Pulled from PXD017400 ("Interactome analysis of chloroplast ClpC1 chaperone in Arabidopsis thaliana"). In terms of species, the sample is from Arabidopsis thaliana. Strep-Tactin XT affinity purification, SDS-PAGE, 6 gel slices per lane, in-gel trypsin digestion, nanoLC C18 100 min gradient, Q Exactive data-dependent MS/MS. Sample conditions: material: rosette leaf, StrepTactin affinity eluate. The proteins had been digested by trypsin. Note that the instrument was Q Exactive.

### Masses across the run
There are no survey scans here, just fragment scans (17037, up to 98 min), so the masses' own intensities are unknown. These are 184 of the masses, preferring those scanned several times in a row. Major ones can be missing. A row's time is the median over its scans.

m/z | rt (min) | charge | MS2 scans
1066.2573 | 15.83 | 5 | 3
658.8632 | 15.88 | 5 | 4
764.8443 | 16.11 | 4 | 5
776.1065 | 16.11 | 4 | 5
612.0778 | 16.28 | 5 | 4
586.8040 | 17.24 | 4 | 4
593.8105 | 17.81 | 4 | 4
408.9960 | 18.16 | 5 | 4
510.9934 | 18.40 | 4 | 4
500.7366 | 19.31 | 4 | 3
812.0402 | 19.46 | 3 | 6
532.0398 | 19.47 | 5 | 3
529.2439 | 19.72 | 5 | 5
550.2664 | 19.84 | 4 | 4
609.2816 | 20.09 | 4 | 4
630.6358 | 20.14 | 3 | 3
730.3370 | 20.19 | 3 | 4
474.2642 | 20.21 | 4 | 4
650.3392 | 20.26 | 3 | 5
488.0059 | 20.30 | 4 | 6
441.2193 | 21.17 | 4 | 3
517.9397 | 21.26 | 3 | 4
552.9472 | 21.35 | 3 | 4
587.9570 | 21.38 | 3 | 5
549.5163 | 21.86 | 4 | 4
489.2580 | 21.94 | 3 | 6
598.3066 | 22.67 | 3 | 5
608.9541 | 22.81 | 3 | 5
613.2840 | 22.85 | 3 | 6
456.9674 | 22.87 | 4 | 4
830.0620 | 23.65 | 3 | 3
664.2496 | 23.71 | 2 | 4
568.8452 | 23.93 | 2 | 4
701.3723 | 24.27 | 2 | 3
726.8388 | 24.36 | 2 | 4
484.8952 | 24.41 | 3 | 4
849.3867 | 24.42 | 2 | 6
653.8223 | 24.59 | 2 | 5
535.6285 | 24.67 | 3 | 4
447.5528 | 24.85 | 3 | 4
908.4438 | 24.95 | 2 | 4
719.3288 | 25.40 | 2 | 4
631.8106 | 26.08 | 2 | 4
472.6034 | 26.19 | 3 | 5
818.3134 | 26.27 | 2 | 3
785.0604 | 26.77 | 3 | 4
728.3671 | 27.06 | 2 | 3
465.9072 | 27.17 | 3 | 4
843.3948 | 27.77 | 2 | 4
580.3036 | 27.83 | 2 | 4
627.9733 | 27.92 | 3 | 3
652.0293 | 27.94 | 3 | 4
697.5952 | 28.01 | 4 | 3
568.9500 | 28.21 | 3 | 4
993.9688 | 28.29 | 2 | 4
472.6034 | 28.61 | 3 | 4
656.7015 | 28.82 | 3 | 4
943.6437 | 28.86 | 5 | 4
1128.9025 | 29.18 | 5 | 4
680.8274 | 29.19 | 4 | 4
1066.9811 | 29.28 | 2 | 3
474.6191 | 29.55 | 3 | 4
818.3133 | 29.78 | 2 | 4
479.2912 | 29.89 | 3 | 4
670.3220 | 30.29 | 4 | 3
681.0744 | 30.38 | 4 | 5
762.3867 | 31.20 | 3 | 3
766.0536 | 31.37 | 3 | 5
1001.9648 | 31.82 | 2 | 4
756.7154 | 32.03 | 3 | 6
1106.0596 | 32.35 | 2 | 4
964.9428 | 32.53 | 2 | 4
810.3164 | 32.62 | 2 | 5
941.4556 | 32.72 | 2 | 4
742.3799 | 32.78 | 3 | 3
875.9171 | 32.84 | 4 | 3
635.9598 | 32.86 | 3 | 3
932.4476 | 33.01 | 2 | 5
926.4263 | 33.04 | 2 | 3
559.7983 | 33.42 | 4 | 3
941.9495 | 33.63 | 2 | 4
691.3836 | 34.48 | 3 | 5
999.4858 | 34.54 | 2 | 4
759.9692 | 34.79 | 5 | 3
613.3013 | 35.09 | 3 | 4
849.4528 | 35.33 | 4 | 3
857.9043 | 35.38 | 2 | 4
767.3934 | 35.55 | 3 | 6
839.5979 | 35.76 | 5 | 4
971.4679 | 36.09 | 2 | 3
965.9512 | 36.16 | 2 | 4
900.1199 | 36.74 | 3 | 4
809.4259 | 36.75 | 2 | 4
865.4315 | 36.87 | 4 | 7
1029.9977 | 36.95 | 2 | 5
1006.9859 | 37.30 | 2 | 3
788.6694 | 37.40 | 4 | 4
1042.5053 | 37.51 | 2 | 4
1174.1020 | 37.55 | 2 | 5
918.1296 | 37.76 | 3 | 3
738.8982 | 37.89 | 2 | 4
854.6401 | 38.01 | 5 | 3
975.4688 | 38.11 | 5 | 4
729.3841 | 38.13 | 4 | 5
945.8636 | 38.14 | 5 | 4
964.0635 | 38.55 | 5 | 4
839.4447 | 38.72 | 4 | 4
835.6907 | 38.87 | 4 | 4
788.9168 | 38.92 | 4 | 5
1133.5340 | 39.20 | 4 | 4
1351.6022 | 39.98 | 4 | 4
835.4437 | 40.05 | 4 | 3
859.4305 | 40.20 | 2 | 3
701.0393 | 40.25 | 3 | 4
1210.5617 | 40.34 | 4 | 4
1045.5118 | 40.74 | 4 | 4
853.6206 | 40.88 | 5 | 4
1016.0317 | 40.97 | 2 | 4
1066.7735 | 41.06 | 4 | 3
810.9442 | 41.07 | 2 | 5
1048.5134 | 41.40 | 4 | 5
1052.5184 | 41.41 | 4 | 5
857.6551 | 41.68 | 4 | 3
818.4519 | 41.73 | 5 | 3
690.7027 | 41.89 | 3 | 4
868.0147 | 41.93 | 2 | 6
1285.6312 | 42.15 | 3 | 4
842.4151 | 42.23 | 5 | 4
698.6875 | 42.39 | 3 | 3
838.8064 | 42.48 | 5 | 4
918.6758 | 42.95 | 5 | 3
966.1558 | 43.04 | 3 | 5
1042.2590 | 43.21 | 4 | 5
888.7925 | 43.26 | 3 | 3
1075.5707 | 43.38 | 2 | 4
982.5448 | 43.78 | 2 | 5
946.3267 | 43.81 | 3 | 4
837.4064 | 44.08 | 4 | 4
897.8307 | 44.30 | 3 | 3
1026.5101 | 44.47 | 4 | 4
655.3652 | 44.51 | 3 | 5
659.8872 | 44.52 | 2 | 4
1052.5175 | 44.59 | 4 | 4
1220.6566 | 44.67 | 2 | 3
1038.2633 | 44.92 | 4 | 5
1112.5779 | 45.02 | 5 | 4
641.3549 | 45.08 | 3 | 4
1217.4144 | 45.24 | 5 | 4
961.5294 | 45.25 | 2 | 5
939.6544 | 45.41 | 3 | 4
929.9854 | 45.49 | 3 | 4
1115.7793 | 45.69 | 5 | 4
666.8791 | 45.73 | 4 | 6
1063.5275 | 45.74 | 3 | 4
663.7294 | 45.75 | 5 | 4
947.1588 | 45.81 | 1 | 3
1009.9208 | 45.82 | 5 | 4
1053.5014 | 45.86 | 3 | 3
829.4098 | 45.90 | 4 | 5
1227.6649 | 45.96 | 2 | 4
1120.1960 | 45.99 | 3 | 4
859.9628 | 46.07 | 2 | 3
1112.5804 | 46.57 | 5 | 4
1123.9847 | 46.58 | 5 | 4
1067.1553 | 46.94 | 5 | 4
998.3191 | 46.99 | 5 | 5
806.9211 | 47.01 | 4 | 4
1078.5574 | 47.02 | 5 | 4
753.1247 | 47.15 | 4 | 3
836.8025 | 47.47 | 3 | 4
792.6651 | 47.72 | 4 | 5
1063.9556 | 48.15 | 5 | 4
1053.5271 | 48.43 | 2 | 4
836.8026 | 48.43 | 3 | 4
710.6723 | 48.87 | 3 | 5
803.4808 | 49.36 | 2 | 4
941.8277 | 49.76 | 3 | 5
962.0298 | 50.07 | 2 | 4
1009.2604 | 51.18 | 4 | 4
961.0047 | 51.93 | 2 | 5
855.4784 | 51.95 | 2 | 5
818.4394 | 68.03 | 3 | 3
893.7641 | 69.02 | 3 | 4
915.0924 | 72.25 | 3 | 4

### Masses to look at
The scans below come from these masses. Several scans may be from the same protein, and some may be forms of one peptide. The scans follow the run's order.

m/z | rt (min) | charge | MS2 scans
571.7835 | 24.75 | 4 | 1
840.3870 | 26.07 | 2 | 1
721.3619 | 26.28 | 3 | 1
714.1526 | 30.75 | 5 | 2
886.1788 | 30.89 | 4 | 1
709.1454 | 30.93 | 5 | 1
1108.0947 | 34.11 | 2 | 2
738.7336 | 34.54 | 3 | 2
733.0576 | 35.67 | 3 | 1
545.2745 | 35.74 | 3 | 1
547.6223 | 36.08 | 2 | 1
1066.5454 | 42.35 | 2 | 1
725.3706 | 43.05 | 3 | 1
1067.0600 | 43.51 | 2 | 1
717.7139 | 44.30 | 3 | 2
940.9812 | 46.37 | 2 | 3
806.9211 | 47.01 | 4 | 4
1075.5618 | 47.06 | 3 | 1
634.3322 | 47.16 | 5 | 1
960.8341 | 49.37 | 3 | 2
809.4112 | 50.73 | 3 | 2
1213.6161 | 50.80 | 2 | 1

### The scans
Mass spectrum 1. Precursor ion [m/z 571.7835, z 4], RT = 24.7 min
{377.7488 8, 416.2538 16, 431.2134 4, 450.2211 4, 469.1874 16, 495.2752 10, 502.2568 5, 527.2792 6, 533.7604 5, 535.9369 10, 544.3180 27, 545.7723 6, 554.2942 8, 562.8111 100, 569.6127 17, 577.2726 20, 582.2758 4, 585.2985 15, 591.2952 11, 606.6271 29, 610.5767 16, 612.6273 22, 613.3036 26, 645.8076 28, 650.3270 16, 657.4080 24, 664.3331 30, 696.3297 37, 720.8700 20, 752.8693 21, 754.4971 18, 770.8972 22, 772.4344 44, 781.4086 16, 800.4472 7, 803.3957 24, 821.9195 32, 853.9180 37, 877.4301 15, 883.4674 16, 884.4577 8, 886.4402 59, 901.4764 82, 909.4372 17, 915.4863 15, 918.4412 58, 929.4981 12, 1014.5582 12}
Top hit: FSTIETTLTHSSPM(ox)SYGRPR, probability 90%
Source protein: 12S seed storage protein CRB (CRB, P15456)
Identified fragments: 431.2134 [int. STIE]; 502.2568 [y_13(3+)]; 533.7604 [y_9(2+)]; 535.9369 [y_14(3+)]; 569.6127 [y_15(3+)]; 577.2726 [y_10(2+)]; 612.6273 [y_16(3+)]; 645.8076 [y_11(2+)]; 650.3270 [y_17(3+)]; 664.3331 [y_12-64(2+)]; 696.3297 [y_12(2+)]; 720.8700 [y_13-64(2+)]; 752.8693 [y_13(2+)]; 803.3957 [y_14(2+)]; 821.9195 [y_15-64(2+)]; 853.9180 [y_15(2+)]; 886.4402 [y_16-64(2+)]; 909.4372 [y_16-18(2+)]; 915.4863 [y_8-64]; 918.4412 [y_16(2+)]

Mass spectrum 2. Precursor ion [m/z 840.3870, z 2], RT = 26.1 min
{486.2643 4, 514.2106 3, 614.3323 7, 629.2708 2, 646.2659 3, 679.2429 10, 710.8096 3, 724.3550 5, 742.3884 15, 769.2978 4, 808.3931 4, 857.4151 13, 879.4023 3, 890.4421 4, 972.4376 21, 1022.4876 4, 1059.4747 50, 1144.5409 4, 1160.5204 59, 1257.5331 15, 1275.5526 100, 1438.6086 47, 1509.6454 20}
Top hit: GLAYDTSDDQQD(-h2o)ITR, probability 65%; GLAYDTSDDQQDIT(-h2o)R, probability 25%
Positional isomers that this scan does not fully resolve.
Source protein: Ribulose bisphosphate carboxylase/oxygenase activase, chloroplastic (RCA, P10896)
Identified fragments (first sequence): 486.2643 [y_4]; 614.3323 [y_5]; 629.2708 [y_11-18(2+)]; 710.8096 [y_12-18(2+)]; 742.3884 [y_6]; 857.4151 [y_7]; 972.4376 [y_8]; 1059.4747 [y_9]; 1160.5204 [y_10]; 1257.5331 [y_11-18]; 1275.5526 [y_11]; 1438.6086 [y_12]; 1509.6454 [y_13]

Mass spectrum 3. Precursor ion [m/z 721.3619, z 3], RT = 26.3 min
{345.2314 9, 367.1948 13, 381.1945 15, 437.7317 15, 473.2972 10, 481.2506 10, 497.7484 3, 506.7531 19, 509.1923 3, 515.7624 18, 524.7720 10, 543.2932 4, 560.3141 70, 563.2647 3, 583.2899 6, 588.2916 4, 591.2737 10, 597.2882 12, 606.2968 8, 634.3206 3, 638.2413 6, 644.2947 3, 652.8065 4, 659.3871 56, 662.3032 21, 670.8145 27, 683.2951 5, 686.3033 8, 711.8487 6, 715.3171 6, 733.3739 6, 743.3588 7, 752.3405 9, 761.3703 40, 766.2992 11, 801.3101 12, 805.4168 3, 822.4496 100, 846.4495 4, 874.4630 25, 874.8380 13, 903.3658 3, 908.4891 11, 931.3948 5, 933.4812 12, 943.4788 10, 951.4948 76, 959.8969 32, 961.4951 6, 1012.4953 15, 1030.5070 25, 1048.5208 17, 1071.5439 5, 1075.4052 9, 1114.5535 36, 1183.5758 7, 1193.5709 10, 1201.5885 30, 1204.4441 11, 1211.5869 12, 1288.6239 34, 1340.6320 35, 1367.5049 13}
Top hit: GTGTHHAVLSSYEYVSQGLR, probability 99%
Source protein: Ribulose bisphosphate carboxylase/oxygenase activase, chloroplastic (RCA, P10896)
Identified fragments: 345.2314 [y_3]; 381.1945 [b_8(2+)]; 437.7317 [b_9(2+)]; 481.2506 [b_10(2+)]; 515.7624 [b_11-18(2+)]; 524.7720 [b_11(2+)]; 543.2932 [y_5-17]; 560.3141 [y_5]; 591.2737 [b_6]; 597.2882 [b_12-18(2+)]; 606.2968 [b_12(2+)]; 644.2947 [b_7-18]; 659.3871 [y_6]; 662.3032 [b_7]; 670.8145 [b_13(2+)]; 733.3739 [a_8]; 743.3588 [b_8-18]; 752.3405 [b_14(2+)]; 761.3703 [b_8]; 805.4168 [y_7-17]; 822.4496 [y_7]; 874.4630 [b_9]; 933.4812 [y_8-18]; 943.4788 [b_10-18]; 951.4948 [y_8]; 961.4951 [b_10]; 1030.5070 [b_11-18]; 1048.5208 [b_11]; 1114.5535 [y_9]; 1183.5758 [y_10-18]; 1193.5709 [b_12-18]; 1201.5885 [y_10]; 1211.5869 [b_12]; 1288.6239 [y_11]; 1340.6320 [b_13]

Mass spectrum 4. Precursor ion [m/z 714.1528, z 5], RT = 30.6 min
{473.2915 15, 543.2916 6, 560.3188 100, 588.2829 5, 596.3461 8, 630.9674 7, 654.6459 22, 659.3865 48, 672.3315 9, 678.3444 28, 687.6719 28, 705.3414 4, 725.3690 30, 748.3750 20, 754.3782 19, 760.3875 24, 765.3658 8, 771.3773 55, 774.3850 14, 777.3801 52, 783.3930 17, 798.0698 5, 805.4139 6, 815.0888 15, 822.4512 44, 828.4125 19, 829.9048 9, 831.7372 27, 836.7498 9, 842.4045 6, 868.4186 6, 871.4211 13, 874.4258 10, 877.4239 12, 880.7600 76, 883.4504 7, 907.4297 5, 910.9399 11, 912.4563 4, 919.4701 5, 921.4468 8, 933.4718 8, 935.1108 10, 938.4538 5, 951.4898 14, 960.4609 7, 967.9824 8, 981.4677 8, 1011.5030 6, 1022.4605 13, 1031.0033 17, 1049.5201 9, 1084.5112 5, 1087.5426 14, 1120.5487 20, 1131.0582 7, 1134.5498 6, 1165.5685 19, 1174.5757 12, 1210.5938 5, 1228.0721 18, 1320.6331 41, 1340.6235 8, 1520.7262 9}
Top hit: GKGMVDSVFQAPMGTGTHH(cam)AVLSSYEYVSQGLR, probability 30%
Source protein: Ribulose bisphosphate carboxylase/oxygenase activase, chloroplastic (RCA, P10896), if the peptide is right
Identified fragments: 473.2915 [y_4]; 543.2916 [y_5-17]; 560.3188 [y_5]; 588.2829 [b_6]; 659.3865 [y_6]; 687.6719 [y_18(3+)]; 760.3875 [b_22(3+)]; 774.3850 [b_8]; 805.4139 [y_7-17]; 822.4512 [y_7]; 883.4504 [y_15(2+)]; 921.4468 [b_9]; 933.4718 [y_8-18]; 951.4898 [y_8]; 1031.0033 [y_18(2+)]; 1049.5201 [b_10]; 1120.5487 [b_11]; 1131.0582 [b_22-18(2+)]; 1174.5757 [b_23-18(2+)]

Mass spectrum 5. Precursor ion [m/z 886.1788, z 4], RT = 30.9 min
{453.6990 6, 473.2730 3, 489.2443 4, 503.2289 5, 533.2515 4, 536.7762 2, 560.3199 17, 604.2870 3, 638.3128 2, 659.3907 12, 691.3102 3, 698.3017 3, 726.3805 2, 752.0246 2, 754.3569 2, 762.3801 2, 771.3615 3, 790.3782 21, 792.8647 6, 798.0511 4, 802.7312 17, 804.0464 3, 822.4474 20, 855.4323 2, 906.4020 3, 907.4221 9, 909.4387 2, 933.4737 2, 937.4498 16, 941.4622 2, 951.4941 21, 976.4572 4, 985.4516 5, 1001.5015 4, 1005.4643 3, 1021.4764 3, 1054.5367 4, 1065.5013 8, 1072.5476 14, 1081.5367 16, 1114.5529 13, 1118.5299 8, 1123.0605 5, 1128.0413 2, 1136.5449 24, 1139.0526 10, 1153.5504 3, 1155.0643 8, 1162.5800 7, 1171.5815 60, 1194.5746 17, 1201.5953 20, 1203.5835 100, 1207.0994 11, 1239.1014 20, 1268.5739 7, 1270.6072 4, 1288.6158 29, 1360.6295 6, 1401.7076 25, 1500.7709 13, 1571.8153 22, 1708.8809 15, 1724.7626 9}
Relative to scan 3, this peptide measures about 1379.62 Da heavier. Recurring here: that scan's y_5, y_6, y_7, y_8, y_9, y_10 and y_11. Shifted by that mass, divided by the ion's charge: that scan's b_13(2+) to 1360.6295 (b_26(2+) here).
Top hit: GKGM(ox)VDSVFQAPM(ox)GTGTHHAVLSSYEYVSQGLR, probability 99%
Source protein: Ribulose bisphosphate carboxylase/oxygenase activase, chloroplastic (RCA, P10896)
Identified fragments: 489.2443 [b_5]; 533.2515 [b_10(2+)]; 560.3199 [y_5]; 604.2870 [b_6]; 659.3907 [y_6]; 691.3102 [b_7]; 726.3805 [b_8-64]; 752.0246 [b_22(3+)]; 762.3801 [a_8]; 790.3782 [b_8]; 802.7312 [y_22(3+)]; 822.4474 [y_7]; 907.4221 [b_26(3+)]; 933.4737 [y_8-18]; 937.4498 [b_9]; 951.4941 [y_8]; 1021.4764 [b_20(2+)]; 1065.5013 [b_10]; 1072.5476 [y_20-18(2+)]; 1081.5367 [y_20(2+)]; 1114.5529 [y_9]; 1118.5299 [b_11-18]; 1123.0605 [y_21-64(2+)]; 1136.5449 [b_11]; 1155.0643 [y_21(2+)]; 1171.5815 [y_22-64(2+)]; 1194.5746 [y_22-18(2+)]; 1201.5953 [y_10]; 1203.5835 [y_22(2+)]; 1207.0994 [y_23-64(2+)]; 1239.1014 [y_23(2+)]; 1270.6072 [y_11-18]; 1288.6158 [y_11]; 1360.6295 [b_26(2+)]; 1401.7076 [y_12]; 1500.7709 [y_13]; 1571.8153 [y_14]; 1708.8809 [y_15]

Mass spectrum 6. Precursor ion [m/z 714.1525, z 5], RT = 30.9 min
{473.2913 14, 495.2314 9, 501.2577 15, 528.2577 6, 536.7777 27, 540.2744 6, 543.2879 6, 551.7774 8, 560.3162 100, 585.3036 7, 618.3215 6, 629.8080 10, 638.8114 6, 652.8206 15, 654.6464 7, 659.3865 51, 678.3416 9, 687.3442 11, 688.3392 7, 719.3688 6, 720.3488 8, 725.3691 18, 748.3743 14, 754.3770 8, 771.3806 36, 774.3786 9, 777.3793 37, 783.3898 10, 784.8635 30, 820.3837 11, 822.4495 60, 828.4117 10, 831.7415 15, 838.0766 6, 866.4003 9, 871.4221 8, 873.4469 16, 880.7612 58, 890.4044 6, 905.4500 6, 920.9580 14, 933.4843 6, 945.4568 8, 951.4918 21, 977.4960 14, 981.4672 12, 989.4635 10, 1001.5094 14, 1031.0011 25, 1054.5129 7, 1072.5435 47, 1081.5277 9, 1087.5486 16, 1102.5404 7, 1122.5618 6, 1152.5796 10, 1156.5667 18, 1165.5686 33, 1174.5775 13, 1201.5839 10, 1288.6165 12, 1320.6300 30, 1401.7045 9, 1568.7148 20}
Top hit: GKGMVDSVFQAPMGTGTH(cam)HAVLSSYEYVSQGLR, probability 15%; GKGMVDSVFQAPMGTGTHH(cam)AVLSSYEYVSQGLR, probability 15%
Positional isomers that this scan does not fully resolve.
Source protein: Ribulose bisphosphate carboxylase/oxygenase activase, chloroplastic (RCA, P10896), if the peptide is right
Identified fragments (first sequence): 473.2913 [y_4]; 543.2879 [y_5-17]; 551.7774 [b_11-18(2+)]; 560.3162 [y_5]; 659.3865 [y_6]; 774.3786 [b_8]; 822.4495 [y_7]; 933.4843 [y_8-18]; 951.4918 [y_8]; 989.4635 [b_19-18(2+)]; 1031.0011 [y_18(2+)]; 1072.5435 [y_19-18(2+)]; 1081.5277 [y_19(2+)]; 1102.5404 [b_11-18]; 1174.5775 [b_23-18(2+)]; 1201.5839 [y_10]; 1288.6165 [y_11]; 1401.7045 [y_12]

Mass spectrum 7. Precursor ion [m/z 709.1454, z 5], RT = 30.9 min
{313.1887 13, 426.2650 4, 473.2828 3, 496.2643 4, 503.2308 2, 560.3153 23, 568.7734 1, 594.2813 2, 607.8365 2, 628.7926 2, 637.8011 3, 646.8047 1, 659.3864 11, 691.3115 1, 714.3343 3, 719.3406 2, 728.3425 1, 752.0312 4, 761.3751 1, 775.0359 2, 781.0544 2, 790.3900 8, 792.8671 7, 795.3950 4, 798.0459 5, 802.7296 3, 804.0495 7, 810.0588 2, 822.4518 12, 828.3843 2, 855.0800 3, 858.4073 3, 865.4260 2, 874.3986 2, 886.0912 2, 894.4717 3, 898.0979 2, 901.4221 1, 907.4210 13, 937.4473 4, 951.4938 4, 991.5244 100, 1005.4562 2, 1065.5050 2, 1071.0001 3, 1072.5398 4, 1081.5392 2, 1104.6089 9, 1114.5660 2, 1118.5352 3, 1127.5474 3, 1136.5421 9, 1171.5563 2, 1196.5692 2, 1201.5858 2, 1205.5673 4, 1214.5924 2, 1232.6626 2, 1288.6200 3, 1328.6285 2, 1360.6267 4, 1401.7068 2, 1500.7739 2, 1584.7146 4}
Same neutral mass as scan 5, in a different charge state and at about the same time. Shared peaks include that scan's y_8, y_9, y_10, y_11, y_12, y_13, y_20(2+) and y_22(3+).
Top hit: GKGM(ox)VDSVFQAPM(ox)GTGTHHAVLSSYEYVSQGLR, probability 99%
Source protein: Ribulose bisphosphate carboxylase/oxygenase activase, chloroplastic (RCA, P10896)
Identified fragments: 473.2828 [y_4]; 560.3153 [y_5]; 568.7734 [b_11(2+)]; 659.3864 [y_6]; 691.3115 [b_7]; 714.3343 [b_21(3+)]; 719.3406 [b_14(2+)]; 752.0312 [b_22(3+)]; 781.0544 [b_23(3+)]; 790.3900 [b_8]; 802.7296 [y_22(3+)]; 810.0588 [b_24(3+)]; 822.4518 [y_7]; 907.4210 [b_26(3+)]; 937.4473 [b_9]; 951.4938 [y_8]; 1065.5050 [b_10]; 1071.0001 [b_21(2+)]; 1072.5398 [y_20-18(2+)]; 1081.5392 [y_20(2+)]; 1114.5660 [y_9]; 1118.5352 [b_11-18]; 1127.5474 [b_22(2+)]; 1136.5421 [b_11]; 1201.5858 [y_10]; 1205.5673 [b_24-18(2+)]; 1214.5924 [b_24(2+)]; 1288.6200 [y_11]; 1360.6267 [b_26(2+)]; 1401.7068 [y_12]; 1500.7739 [y_13]
Likely co-fragmented peptide: IAQIPVSEAYLGR, charge 2, m/z 708.90; its peaks: 313.1887 [b_3]; 894.4717 [y_8]; 991.5244 [y_9]; 1104.6089 [y_10]; 1232.6626 [y_11]

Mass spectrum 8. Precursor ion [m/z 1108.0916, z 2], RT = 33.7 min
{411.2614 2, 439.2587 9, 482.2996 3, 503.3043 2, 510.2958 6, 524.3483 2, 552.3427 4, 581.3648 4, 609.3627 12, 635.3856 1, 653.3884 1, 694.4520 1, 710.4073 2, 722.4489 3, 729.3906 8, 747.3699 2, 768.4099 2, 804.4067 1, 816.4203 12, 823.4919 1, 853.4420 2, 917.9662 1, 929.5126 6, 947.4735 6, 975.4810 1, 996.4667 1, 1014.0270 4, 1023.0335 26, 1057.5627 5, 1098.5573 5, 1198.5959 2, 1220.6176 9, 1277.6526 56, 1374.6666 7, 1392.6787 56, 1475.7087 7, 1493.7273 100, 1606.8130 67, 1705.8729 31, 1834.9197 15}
Top hit: GLPLEVITN(deam)GYQISPEEAKR, probability 99%
Source protein: 12S seed storage protein CRB (CRB, P15456)
Identified fragments: 439.2587 [int. PLEV]; 482.2996 [a_5]; 510.2958 [b_5]; 552.3427 [int. PLEVI]; 581.3648 [a_6]; 609.3627 [b_6]; 653.3884 [int. PLEVIT]; 694.4520 [a_7]; 722.4489 [b_7]; 729.3906 [y_6]; 747.3699 [y_13(2+)]; 816.4203 [y_7]; 823.4919 [b_8]; 853.4420 [y_15(2+)]; 917.9662 [y_16(2+)]; 929.5126 [y_8]; 1014.0270 [y_18-18(2+)]; 1023.0335 [y_18(2+)]; 1057.5627 [y_9]; 1220.6176 [y_10]; 1277.6526 [y_11]; 1374.6666 [y_12-18]; 1392.6787 [y_12]; 1475.7087 [y_13-18]; 1493.7273 [y_13]; 1606.8130 [y_14]; 1705.8729 [y_15]; 1834.9197 [y_16]

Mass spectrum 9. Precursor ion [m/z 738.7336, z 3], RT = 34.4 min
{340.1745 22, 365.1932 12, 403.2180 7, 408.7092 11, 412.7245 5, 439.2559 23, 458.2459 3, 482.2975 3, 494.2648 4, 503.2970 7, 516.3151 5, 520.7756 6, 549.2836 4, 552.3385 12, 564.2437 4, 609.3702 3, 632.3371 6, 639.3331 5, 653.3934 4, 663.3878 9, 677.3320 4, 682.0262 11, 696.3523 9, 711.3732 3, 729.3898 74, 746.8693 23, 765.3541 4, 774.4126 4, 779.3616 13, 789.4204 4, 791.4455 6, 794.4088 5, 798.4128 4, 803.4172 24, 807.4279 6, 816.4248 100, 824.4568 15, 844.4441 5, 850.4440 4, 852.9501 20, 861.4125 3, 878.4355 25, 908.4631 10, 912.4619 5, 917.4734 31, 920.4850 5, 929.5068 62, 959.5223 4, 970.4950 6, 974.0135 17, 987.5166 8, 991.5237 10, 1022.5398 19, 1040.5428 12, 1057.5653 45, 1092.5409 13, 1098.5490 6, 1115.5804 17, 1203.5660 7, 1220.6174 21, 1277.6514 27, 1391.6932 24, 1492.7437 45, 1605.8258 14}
Against scan 8, the neutral mass is about 0.99 Da lighter. Shared peaks include that scan's y_6, y_7, y_8, y_9 and y_11. Moved by the same mass, divided by the ion's charge: that scan's y_12 to 1391.6932, y_13 to 1492.7437, y_13(2+) to 746.8693, y_14 to 1605.8258, y_15(2+) to 852.9501.
Top hit: GLPLEVITNGYQISPEEAKR, probability 99%
Source protein: 12S seed storage protein CRB (CRB, P15456)
Identified fragments: 439.2559 [int. PLEV]; 503.2970 [y_4]; 520.7756 [y_9-17(2+)]; 552.3385 [int. PLEVI]; 632.3371 [y_5]; 639.3331 [y_11(2+)]; 682.0262 [y_18(3+)]; 696.3523 [y_12(2+)]; 711.3732 [y_6-18]; 729.3898 [y_6]; 746.8693 [y_13(2+)]; 794.4088 [y_14-18(2+)]; 798.4128 [y_7-18]; 803.4172 [y_14(2+)]; 816.4248 [y_7]; 844.4441 [y_15-17(2+)]; 852.9501 [y_15(2+)]; 908.4631 [y_16-18(2+)]; 917.4734 [y_16(2+)]; 929.5068 [y_8]; 974.0135 [y_17(2+)]; 1022.5398 [y_18(2+)]; 1040.5428 [y_9-17]; 1057.5653 [y_9]; 1277.6514 [y_11]; 1391.6932 [y_12]; 1492.7437 [y_13]; 1605.8258 [y_14]
Likely co-fragmented peptide: LGEHNIDVLEGNEQFINAAK, charge 3, m/z 737.71; its peaks: 516.3151 [y_5]; 663.3878 [y_6]; 791.4455 [y_7]; 878.4355 [b_8]; 920.4850 [y_8]; 991.5237 [b_9]

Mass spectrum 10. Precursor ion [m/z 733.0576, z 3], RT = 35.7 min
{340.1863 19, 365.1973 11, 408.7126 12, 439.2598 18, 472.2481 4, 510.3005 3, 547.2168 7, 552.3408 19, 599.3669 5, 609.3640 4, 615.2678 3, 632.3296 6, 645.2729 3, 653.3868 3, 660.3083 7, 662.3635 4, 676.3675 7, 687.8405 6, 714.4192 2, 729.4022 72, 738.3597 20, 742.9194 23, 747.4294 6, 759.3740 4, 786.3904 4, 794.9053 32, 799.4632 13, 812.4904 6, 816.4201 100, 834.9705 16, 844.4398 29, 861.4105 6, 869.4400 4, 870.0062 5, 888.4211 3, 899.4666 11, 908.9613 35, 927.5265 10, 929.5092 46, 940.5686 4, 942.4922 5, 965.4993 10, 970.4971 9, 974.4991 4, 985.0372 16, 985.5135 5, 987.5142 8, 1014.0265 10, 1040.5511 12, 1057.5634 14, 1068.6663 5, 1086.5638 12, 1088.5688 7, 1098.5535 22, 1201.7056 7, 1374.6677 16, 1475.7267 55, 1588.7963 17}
Relative to scan 9, the neutral mass is about 17.03 Da lighter. Recurring here: scan 9's y_5, y_6, y_7, y_8 and y_9. Shifted by that mass, divided by the ion's charge: that scan's y_12 to 1374.6677, y_12(2+) to 687.8405, y_13 to 1475.7267, y_13(2+) to 738.3597, y_14 to 1588.7963.
Top hit: GLPLEVITN(-nh3)GYQISPEEAKR, probability 70%
Source protein: 12S seed storage protein CRB (CRB, P15456), if the peptide is right
Identified fragments: 340.1863 [int. PLE]; 365.1973 [y_6(2+)]; 408.7126 [y_7(2+)]; 510.3005 [b_5]; 552.3408 [int. PLEVI]; 609.3640 [b_6]; 632.3296 [y_5]; 653.3868 [int. PLEVIT]; 687.8405 [y_12(2+)]; 729.4022 [y_6]; 738.3597 [y_13(2+)]; 786.3904 [y_14-17(2+)]; 794.9053 [y_14(2+)]; 816.4201 [y_7]; 844.4398 [y_15(2+)]; 908.9613 [y_16(2+)]; 929.5092 [y_8]; 965.4993 [y_17(2+)]; 1014.0265 [y_18(2+)]; 1040.5511 [y_9-17]; 1057.5634 [y_9]; 1374.6677 [y_12]; 1475.7267 [y_13]; 1588.7963 [y_14]

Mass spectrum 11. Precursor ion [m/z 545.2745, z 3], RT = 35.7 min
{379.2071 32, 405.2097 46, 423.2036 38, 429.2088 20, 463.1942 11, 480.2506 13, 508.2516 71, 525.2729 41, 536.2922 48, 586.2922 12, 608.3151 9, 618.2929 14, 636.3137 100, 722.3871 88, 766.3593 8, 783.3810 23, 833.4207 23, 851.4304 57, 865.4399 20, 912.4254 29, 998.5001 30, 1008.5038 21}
Top hit: HAIGEQFEWIEFK, probability 90%
Source protein: 12S seed storage protein CRB (CRB, P15456)
Identified fragments: 379.2071 [b_4]; 405.2097 [y_3-18]; 508.2516 [b_5]; 608.3151 [a_6]; 618.2929 [b_6-18]; 636.3137 [b_6]; 722.3871 [y_5]; 766.3593 [b_7-17]; 783.3810 [b_7]; 833.4207 [y_6-18]; 851.4304 [y_6]; 912.4254 [b_8]; 998.5001 [y_7]

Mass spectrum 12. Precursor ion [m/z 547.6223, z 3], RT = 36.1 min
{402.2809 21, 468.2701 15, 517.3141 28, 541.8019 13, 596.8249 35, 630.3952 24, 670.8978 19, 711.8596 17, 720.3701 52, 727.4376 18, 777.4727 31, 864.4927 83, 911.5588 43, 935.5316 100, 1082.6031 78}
Top hit: none found

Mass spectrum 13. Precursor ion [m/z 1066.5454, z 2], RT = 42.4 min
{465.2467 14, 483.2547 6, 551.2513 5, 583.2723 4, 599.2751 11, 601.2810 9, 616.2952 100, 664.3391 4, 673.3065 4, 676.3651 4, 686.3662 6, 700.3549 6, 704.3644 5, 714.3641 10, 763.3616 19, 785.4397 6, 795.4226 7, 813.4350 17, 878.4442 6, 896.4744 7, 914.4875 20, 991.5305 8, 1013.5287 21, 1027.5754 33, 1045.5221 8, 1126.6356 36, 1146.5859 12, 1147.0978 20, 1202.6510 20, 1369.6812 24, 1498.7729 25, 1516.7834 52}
Top hit: IKDEDIVTLVDQFPGQSID, probability 90%
Source protein: Ribulose bisphosphate carboxylase/oxygenase activase, chloroplastic (RCA, P10896)
Identified fragments: 483.2547 [int. PGQSI]; 583.2723 [b_5-18]; 599.2751 [y_6-17]; 601.2810 [b_5]; 616.2952 [y_6]; 676.3651 [b_12-18(2+)]; 714.3641 [b_6]; 763.3616 [y_7]; 785.4397 [a_7]; 795.4226 [b_7-18]; 813.4350 [b_7]; 896.4744 [b_8-18]; 914.4875 [b_8]; 1027.5754 [b_9]; 1126.6356 [b_10]; 1498.7729 [b_13-18]; 1516.7834 [b_13]

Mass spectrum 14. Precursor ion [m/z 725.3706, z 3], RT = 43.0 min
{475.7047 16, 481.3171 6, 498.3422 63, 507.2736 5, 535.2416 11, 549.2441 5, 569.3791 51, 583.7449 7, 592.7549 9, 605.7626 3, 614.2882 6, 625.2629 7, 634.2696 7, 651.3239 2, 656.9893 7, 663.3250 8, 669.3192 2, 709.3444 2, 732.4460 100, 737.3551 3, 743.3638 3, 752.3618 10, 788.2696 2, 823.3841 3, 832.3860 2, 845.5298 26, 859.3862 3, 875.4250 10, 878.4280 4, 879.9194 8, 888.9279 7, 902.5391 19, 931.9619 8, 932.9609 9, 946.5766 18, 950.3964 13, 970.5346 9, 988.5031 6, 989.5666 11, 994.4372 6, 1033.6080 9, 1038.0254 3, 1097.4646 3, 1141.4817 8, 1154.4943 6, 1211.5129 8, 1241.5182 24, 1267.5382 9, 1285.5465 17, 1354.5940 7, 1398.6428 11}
Top hit: VPIIC(cam)TGNDFSTLYAPLIR, carrying an aluminium ion in place of three protons (+23.958 Da) at an undetermined site, probability 90%
Source protein: Ribulose bisphosphate carboxylase/oxygenase activase, chloroplastic (RCA, P10896)
Identified fragments: 481.3171 [y_4-17]; 498.3422 [y_4]; 569.3791 [y_5]; 651.3239 [y_11-18(2+)]; 732.4460 [y_6]; 737.3551 [y_13-17(2+)]; 845.5298 [y_7]; 932.9609 [y_16(2+)]; 946.5766 [y_8]; 994.4372 [b_9]; 1033.6080 [y_9]; 1038.0254 [y_18(2+)]; 1211.5129 [b_11-17]

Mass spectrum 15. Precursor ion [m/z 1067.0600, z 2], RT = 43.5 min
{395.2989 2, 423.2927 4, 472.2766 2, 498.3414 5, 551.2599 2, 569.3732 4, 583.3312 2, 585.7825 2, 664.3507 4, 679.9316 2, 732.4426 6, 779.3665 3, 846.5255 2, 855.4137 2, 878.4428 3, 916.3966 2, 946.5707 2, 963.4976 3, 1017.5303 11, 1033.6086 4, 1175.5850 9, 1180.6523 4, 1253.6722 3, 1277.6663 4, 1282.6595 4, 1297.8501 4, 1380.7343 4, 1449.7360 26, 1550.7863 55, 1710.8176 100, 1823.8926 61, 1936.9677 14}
Relative to scan 14, the neutral mass is about 40.98 Da lighter. Shared peaks include scan 14's y_4, y_5, y_6, y_8 and y_9. Shifted by that mass, divided by the ion's charge: scan 14's y_18(2+) to 1017.5303.
Top hit: VPIIC(cam)TGN(-nh3)DFSTLYAPLIR, probability 70%
Source protein: Ribulose bisphosphate carboxylase/oxygenase activase, chloroplastic (RCA, P10896), if the peptide is right
Identified fragments: 395.2989 [a_4]; 423.2927 [b_4]; 498.3414 [y_4]; 569.3732 [y_5]; 583.3312 [b_5]; 732.4426 [y_6]; 946.5707 [y_8]; 1017.5303 [y_18(2+)]; 1033.6086 [y_9]; 1180.6523 [y_10]; 1277.6663 [y_11-18]; 1449.7360 [y_13]; 1550.7863 [y_14]; 1710.8176 [y_15]; 1823.8926 [y_16]; 1936.9677 [y_17]

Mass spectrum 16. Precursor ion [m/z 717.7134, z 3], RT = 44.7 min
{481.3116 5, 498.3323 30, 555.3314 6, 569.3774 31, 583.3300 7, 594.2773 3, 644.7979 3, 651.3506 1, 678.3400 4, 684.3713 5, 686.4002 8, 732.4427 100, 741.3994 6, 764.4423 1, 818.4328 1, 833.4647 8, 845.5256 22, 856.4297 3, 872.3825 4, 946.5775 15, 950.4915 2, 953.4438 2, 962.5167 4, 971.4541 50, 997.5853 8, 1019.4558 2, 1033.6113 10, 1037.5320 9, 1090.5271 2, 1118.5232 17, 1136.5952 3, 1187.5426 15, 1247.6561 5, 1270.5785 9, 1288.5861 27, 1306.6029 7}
Compared with scan 14, this peptide measures about 22.97 Da lighter. Shared peaks include scan 14's y_5, y_6, y_7, y_8 and y_9. Moved by the same mass: that scan's b_9 to 971.4541.
Top hit: VPIIC(cam)TGN(deam)DFSTLYAPLIR, probability 98%
Source protein: Ribulose bisphosphate carboxylase/oxygenase activase, chloroplastic (RCA, P10896)
Identified fragments: 481.3116 [y_4-17]; 555.3314 [a_5]; 569.3774 [y_5]; 583.3300 [b_5]; 684.3713 [b_6]; 732.4427 [y_6]; 741.3994 [b_7]; 845.5256 [y_7]; 856.4297 [b_8]; 946.5775 [y_8]; 953.4438 [b_9-18]; 971.4541 [b_9]; 1033.6113 [y_9]; 1090.5271 [a_10]; 1118.5232 [b_10]; 1187.5426 [b_11-18]; 1288.5861 [b_12-18]; 1306.6029 [b_12]

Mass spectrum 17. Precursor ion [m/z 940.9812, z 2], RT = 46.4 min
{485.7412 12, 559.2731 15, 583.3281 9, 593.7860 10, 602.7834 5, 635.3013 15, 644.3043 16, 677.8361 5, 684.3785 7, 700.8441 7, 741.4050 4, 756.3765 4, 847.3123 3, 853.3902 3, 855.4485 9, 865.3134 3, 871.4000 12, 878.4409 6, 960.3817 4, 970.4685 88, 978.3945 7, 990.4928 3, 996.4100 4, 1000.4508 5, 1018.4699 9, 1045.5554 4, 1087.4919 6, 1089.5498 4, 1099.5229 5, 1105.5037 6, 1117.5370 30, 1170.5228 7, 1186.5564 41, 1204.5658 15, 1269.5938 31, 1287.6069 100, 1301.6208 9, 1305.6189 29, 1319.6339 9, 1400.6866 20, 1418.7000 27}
Compared with scan 16, the neutral mass is about 270.17 Da lighter. The peaks in common include scan 16's b_5, b_6 and b_7.
Top hit: VPIIC(cam)TGNDFSTLYAPL, probability 98%
Source protein: Ribulose bisphosphate carboxylase/oxygenase activase, chloroplastic (RCA, P10896)
Identified fragments: 583.3281 [b_5]; 684.3785 [b_6]; 741.4050 [b_7]; 855.4485 [b_8]; 970.4685 [b_9]; 1089.5498 [a_10]; 1099.5229 [b_10-18]; 1117.5370 [b_10]; 1186.5564 [b_11-18]; 1204.5658 [b_11]; 1287.6069 [b_12-18]; 1305.6189 [b_12]; 1400.6866 [b_13-18]; 1418.7000 [b_13]

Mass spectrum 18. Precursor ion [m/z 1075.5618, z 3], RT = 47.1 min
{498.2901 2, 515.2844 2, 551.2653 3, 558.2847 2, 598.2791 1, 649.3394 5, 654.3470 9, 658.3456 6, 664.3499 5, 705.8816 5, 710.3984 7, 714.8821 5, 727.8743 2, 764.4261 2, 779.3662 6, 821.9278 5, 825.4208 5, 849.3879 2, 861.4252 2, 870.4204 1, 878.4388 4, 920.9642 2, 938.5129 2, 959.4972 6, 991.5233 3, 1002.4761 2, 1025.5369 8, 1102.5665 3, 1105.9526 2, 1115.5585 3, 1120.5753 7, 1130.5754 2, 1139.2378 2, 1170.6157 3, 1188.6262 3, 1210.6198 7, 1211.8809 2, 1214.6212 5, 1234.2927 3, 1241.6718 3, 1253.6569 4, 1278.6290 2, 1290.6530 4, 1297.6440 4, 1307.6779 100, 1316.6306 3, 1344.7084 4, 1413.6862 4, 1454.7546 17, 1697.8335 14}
Top hit: (cam)-TDKIKDEDIVTLVDQFPGQSIDFFGALR, probability 30%; TDK(cam)IKDEDIVTLVDQFPGQSIDFFGALR, probability 30%; TD(cam)KIKDEDIVTLVDQFPGQSIDFFGALR, probability 5%
Positional isomers that this scan does not fully resolve.
Source protein: Ribulose bisphosphate carboxylase/oxygenase activase, chloroplastic (RCA, P10896), if the peptide is right
Identified fragments (first sequence): 515.2844 [b_4]; 558.2847 [b_9(2+)]; 649.3394 [b_11-18(2+)]; 654.3470 [y_12(2+)]; 658.3456 [b_11(2+)]; 705.8816 [b_12-18(2+)]; 710.3984 [y_6]; 714.8821 [b_12(2+)]; 727.8743 [y_13(2+)]; 764.4261 [b_13(2+)]; 821.9278 [b_14(2+)]; 825.4208 [y_7]; 870.4204 [b_7-17]; 938.5129 [y_8]; 959.4972 [b_16(2+)]; 1002.4761 [b_8]; 1025.5369 [y_9]; 1115.5585 [b_9]; 1210.6198 [y_11]; 1214.6212 [b_10]; 1290.6530 [y_12-17]; 1297.6440 [b_11-18]; 1307.6779 [y_12]; 1454.7546 [y_13]; 1697.8335 [y_15]

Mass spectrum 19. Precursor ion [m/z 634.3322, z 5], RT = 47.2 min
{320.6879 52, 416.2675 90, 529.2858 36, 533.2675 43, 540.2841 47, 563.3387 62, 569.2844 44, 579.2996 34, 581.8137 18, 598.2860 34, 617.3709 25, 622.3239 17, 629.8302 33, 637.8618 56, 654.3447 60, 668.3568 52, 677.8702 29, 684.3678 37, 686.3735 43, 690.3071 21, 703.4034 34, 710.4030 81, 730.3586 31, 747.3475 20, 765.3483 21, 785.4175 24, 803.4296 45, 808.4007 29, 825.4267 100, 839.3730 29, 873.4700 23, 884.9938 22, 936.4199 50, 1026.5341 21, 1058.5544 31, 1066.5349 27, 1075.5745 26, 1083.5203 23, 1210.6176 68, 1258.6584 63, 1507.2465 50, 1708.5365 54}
Top hit: TDKIKDEDIVTLVDQFPGQSIDFFGALR, probability 90%
Source protein: Ribulose bisphosphate carboxylase/oxygenase activase, chloroplastic (RCA, P10896)
Identified fragments: 416.2675 [y_4]; 529.2858 [b_14(3+)]; 563.3387 [y_5]; 579.2996 [b_10(2+)]; 598.2860 [int. PGQSID]; 629.8302 [b_11(2+)]; 654.3447 [y_12(2+)]; 677.8702 [b_12-17(2+)]; 684.3678 [b_6-17]; 686.3735 [b_12(2+)]; 710.4030 [y_6]; 808.4007 [y_7-17]; 825.4267 [y_7]; 1058.5544 [b_9]; 1210.6176 [y_11]; 1258.6584 [b_11]

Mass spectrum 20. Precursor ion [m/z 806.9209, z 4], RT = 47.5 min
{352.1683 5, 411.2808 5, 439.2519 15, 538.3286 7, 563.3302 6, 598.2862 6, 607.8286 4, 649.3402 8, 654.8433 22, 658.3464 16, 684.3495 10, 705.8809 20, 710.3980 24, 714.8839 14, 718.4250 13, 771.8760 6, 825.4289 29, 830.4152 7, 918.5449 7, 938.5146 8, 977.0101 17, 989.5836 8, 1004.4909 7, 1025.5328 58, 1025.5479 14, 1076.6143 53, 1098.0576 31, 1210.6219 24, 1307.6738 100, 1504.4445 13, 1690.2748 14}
Top hit: TDKIK(cam)DEDIVTLVDQFPGQSIDFFGALR, probability 10%; TDK(cam)IKDEDIVTLVDQFPGQSIDFFGALR, probability 10%; (cam)-TDKIKDEDIVTLVDQFPGQSIDFFGALR, probability 5%
Positional isomers that this scan does not fully resolve.
Source protein: Ribulose bisphosphate carboxylase/oxygenase activase, chloroplastic (RCA, P10896), if the peptide is right
Identified fragments (first sequence): 352.1683 [int. FFG]; 563.3302 [y_5]; 598.2862 [int. PGQSID]; 607.8286 [b_10(2+)]; 649.3402 [b_11-18(2+)]; 658.3464 [b_11(2+)]; 705.8809 [b_12-18(2+)]; 710.3980 [y_6]; 714.8839 [b_12(2+)]; 825.4289 [y_7]; 938.5146 [y_8]; 1025.5479 [y_9]; 1210.6219 [y_11]; 1307.6738 [y_12]

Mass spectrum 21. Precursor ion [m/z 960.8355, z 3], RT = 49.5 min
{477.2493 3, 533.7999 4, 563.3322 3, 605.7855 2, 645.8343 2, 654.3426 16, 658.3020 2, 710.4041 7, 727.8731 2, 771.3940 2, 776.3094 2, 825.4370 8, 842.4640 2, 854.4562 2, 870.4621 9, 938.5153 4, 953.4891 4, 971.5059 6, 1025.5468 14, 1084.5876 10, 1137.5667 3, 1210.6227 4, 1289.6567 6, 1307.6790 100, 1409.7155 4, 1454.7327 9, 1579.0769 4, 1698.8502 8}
Top hit: (cam)-IKDEDIVTLVDQFPGQSIDFFGALR, probability 40%; IK(cam)DEDIVTLVDQFPGQSIDFFGALR, probability 15%; IKDE(cam)DIVTLVDQFPGQSIDFFGALR, probability 5%
Positional isomers that this scan does not fully resolve.
Source protein: Ribulose bisphosphate carboxylase/oxygenase activase, chloroplastic (RCA, P10896), if the peptide is right
Identified fragments (first sequence): 477.2493 [b_8-18(2+)]; 533.7999 [b_9-18(2+)]; 563.3322 [y_5]; 645.8343 [y_12-17(2+)]; 654.3426 [y_12(2+)]; 658.3020 [b_5]; 710.4041 [y_6]; 727.8731 [y_13(2+)]; 771.3940 [b_6]; 825.4370 [y_7]; 842.4640 [a_7]; 870.4621 [b_7]; 938.5153 [y_8]; 953.4891 [b_8-18]; 971.5059 [b_8]; 1025.5468 [y_9]; 1084.5876 [b_9]; 1210.6227 [y_11]; 1289.6567 [y_12-18]; 1307.6790 [y_12]; 1409.7155 [b_12-17]; 1454.7327 [y_13]

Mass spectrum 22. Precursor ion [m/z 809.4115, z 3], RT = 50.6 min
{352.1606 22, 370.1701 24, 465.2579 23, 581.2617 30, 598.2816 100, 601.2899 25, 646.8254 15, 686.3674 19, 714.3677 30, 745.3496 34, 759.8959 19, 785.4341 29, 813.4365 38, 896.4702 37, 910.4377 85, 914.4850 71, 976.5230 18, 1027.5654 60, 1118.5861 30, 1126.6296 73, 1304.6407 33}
Against scan 13, the neutral mass is about 294.14 Da heavier. The peaks in common include scan 13's b_5, b_6, b_7, b_8, b_9 and b_10. Moved by the same mass: scan 13's y_6 to 910.4377 (y_8 here).
Top hit: IKDEDIVTLVDQFPGQSIDFF, probability 90%
Source protein: Ribulose bisphosphate carboxylase/oxygenase activase, chloroplastic (RCA, P10896)
Identified fragments: 370.1701 [int. PGQS]; 598.2816 [int. PGQSID]; 601.2899 [b_5]; 714.3677 [b_6]; 813.4365 [b_7]; 896.4702 [b_8-18]; 910.4377 [y_8]; 914.4850 [b_8]; 1027.5654 [b_9]; 1126.6296 [b_10]

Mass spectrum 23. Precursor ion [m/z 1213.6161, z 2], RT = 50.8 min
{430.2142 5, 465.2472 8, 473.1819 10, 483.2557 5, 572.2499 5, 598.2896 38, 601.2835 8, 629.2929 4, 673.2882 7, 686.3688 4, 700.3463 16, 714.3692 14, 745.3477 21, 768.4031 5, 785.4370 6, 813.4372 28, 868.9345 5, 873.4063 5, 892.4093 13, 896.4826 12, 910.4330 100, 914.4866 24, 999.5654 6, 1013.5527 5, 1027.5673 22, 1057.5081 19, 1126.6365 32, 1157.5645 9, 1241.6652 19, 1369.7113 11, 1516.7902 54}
Same neutral mass as scan 22, in a different charge state and at about the same time. Recurring here: scan 22's b_5, b_6, b_7, b_8, b_9, b_10 and y_8.
Top hit: IKDEDIVTLVDQFPGQSIDFF, probability 90%
Source protein: Ribulose bisphosphate carboxylase/oxygenase activase, chloroplastic (RCA, P10896)
Identified fragments: 483.2557 [int. PGQSI]; 601.2835 [b_5]; 686.3688 [a_6]; 714.3692 [b_6]; 785.4370 [a_7]; 813.4372 [b_7]; 896.4826 [b_8-18]; 910.4330 [y_8]; 914.4866 [b_8]; 1027.5673 [b_9]; 1057.5081 [y_9]; 1126.6365 [b_10]; 1241.6652 [b_11]; 1516.7902 [b_13]

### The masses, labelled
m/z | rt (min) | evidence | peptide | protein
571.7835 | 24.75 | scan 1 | FSTIETTLTHSSPM(ox)SYGRPR | CRB
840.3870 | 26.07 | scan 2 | GLAYDTSDDQQD(-h2o)ITR (site uncertain) | RCA
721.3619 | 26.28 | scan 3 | GTGTHHAVLSSYEYVSQGLR | RCA
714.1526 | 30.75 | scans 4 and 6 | GKGMVDSVFQAPMGTGTHH(cam)AVLSSYEYVSQGLR (only a guess) | RCA, if the peptide is right
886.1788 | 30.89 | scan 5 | GKGM(ox)VDSVFQAPM(ox)GTGTHHAVLSSYEYVSQGLR | RCA
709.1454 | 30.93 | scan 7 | GKGM(ox)VDSVFQAPM(ox)GTGTHHAVLSSYEYVSQGLR | RCA
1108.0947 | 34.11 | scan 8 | GLPLEVITN(deam)GYQISPEEAKR | CRB
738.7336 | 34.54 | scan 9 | GLPLEVITNGYQISPEEAKR | CRB
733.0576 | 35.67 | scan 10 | GLPLEVITN(-nh3)GYQISPEEAKR (uncertain) | CRB, if the peptide is right
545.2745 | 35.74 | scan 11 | HAIGEQFEWIEFK | CRB
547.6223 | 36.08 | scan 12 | not assigned | -
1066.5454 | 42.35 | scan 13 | IKDEDIVTLVDQFPGQSID | RCA
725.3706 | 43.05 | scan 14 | VPIIC(cam)TGNDFSTLYAPLIR, carrying an aluminium ion in place of three protons (+23.958 Da) at an undetermined site | RCA
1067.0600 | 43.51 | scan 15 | VPIIC(cam)TGN(-nh3)DFSTLYAPLIR (uncertain) | RCA, if the peptide is right
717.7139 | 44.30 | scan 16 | VPIIC(cam)TGN(deam)DFSTLYAPLIR | RCA
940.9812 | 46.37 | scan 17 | VPIIC(cam)TGNDFSTLYAPL | RCA
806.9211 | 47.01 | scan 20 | TDKIK(cam)DEDIVTLVDQFPGQSIDFFGALR (only a guess) | RCA, if the peptide is right
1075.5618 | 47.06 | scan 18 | (cam)-TDKIKDEDIVTLVDQFPGQSIDFFGALR (only a guess) | RCA, if the peptide is right
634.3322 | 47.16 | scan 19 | TDKIKDEDIVTLVDQFPGQSIDFFGALR | RCA
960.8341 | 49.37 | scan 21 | (cam)-IKDEDIVTLVDQFPGQSIDFFGALR (only a guess) | RCA, if the peptide is right
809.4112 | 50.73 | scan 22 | IKDEDIVTLVDQFPGQSIDFF | RCA
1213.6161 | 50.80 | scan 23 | IKDEDIVTLVDQFPGQSIDFF | RCA

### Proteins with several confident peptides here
- Scans 1, 8, 9 and 11: 3 peptides of 12S seed storage protein CRB (CRB, P15456). These scans cover residues 382-394, 413-432 and 435-454 of its 455 residues. Scan 10 may belong here too.
- Scans 2, 3, 5, 7, 13, 14, 16, 17, 19, 22 and 23: 8 peptides of Ribulose bisphosphate carboxylase/oxygenase activase, chloroplastic (RCA, P10896). These scans cover residues 73-120, 278-296 and 322-349 of its 474 residues. Scans 4, 6, 15, 18, 20 and 21 may belong here too.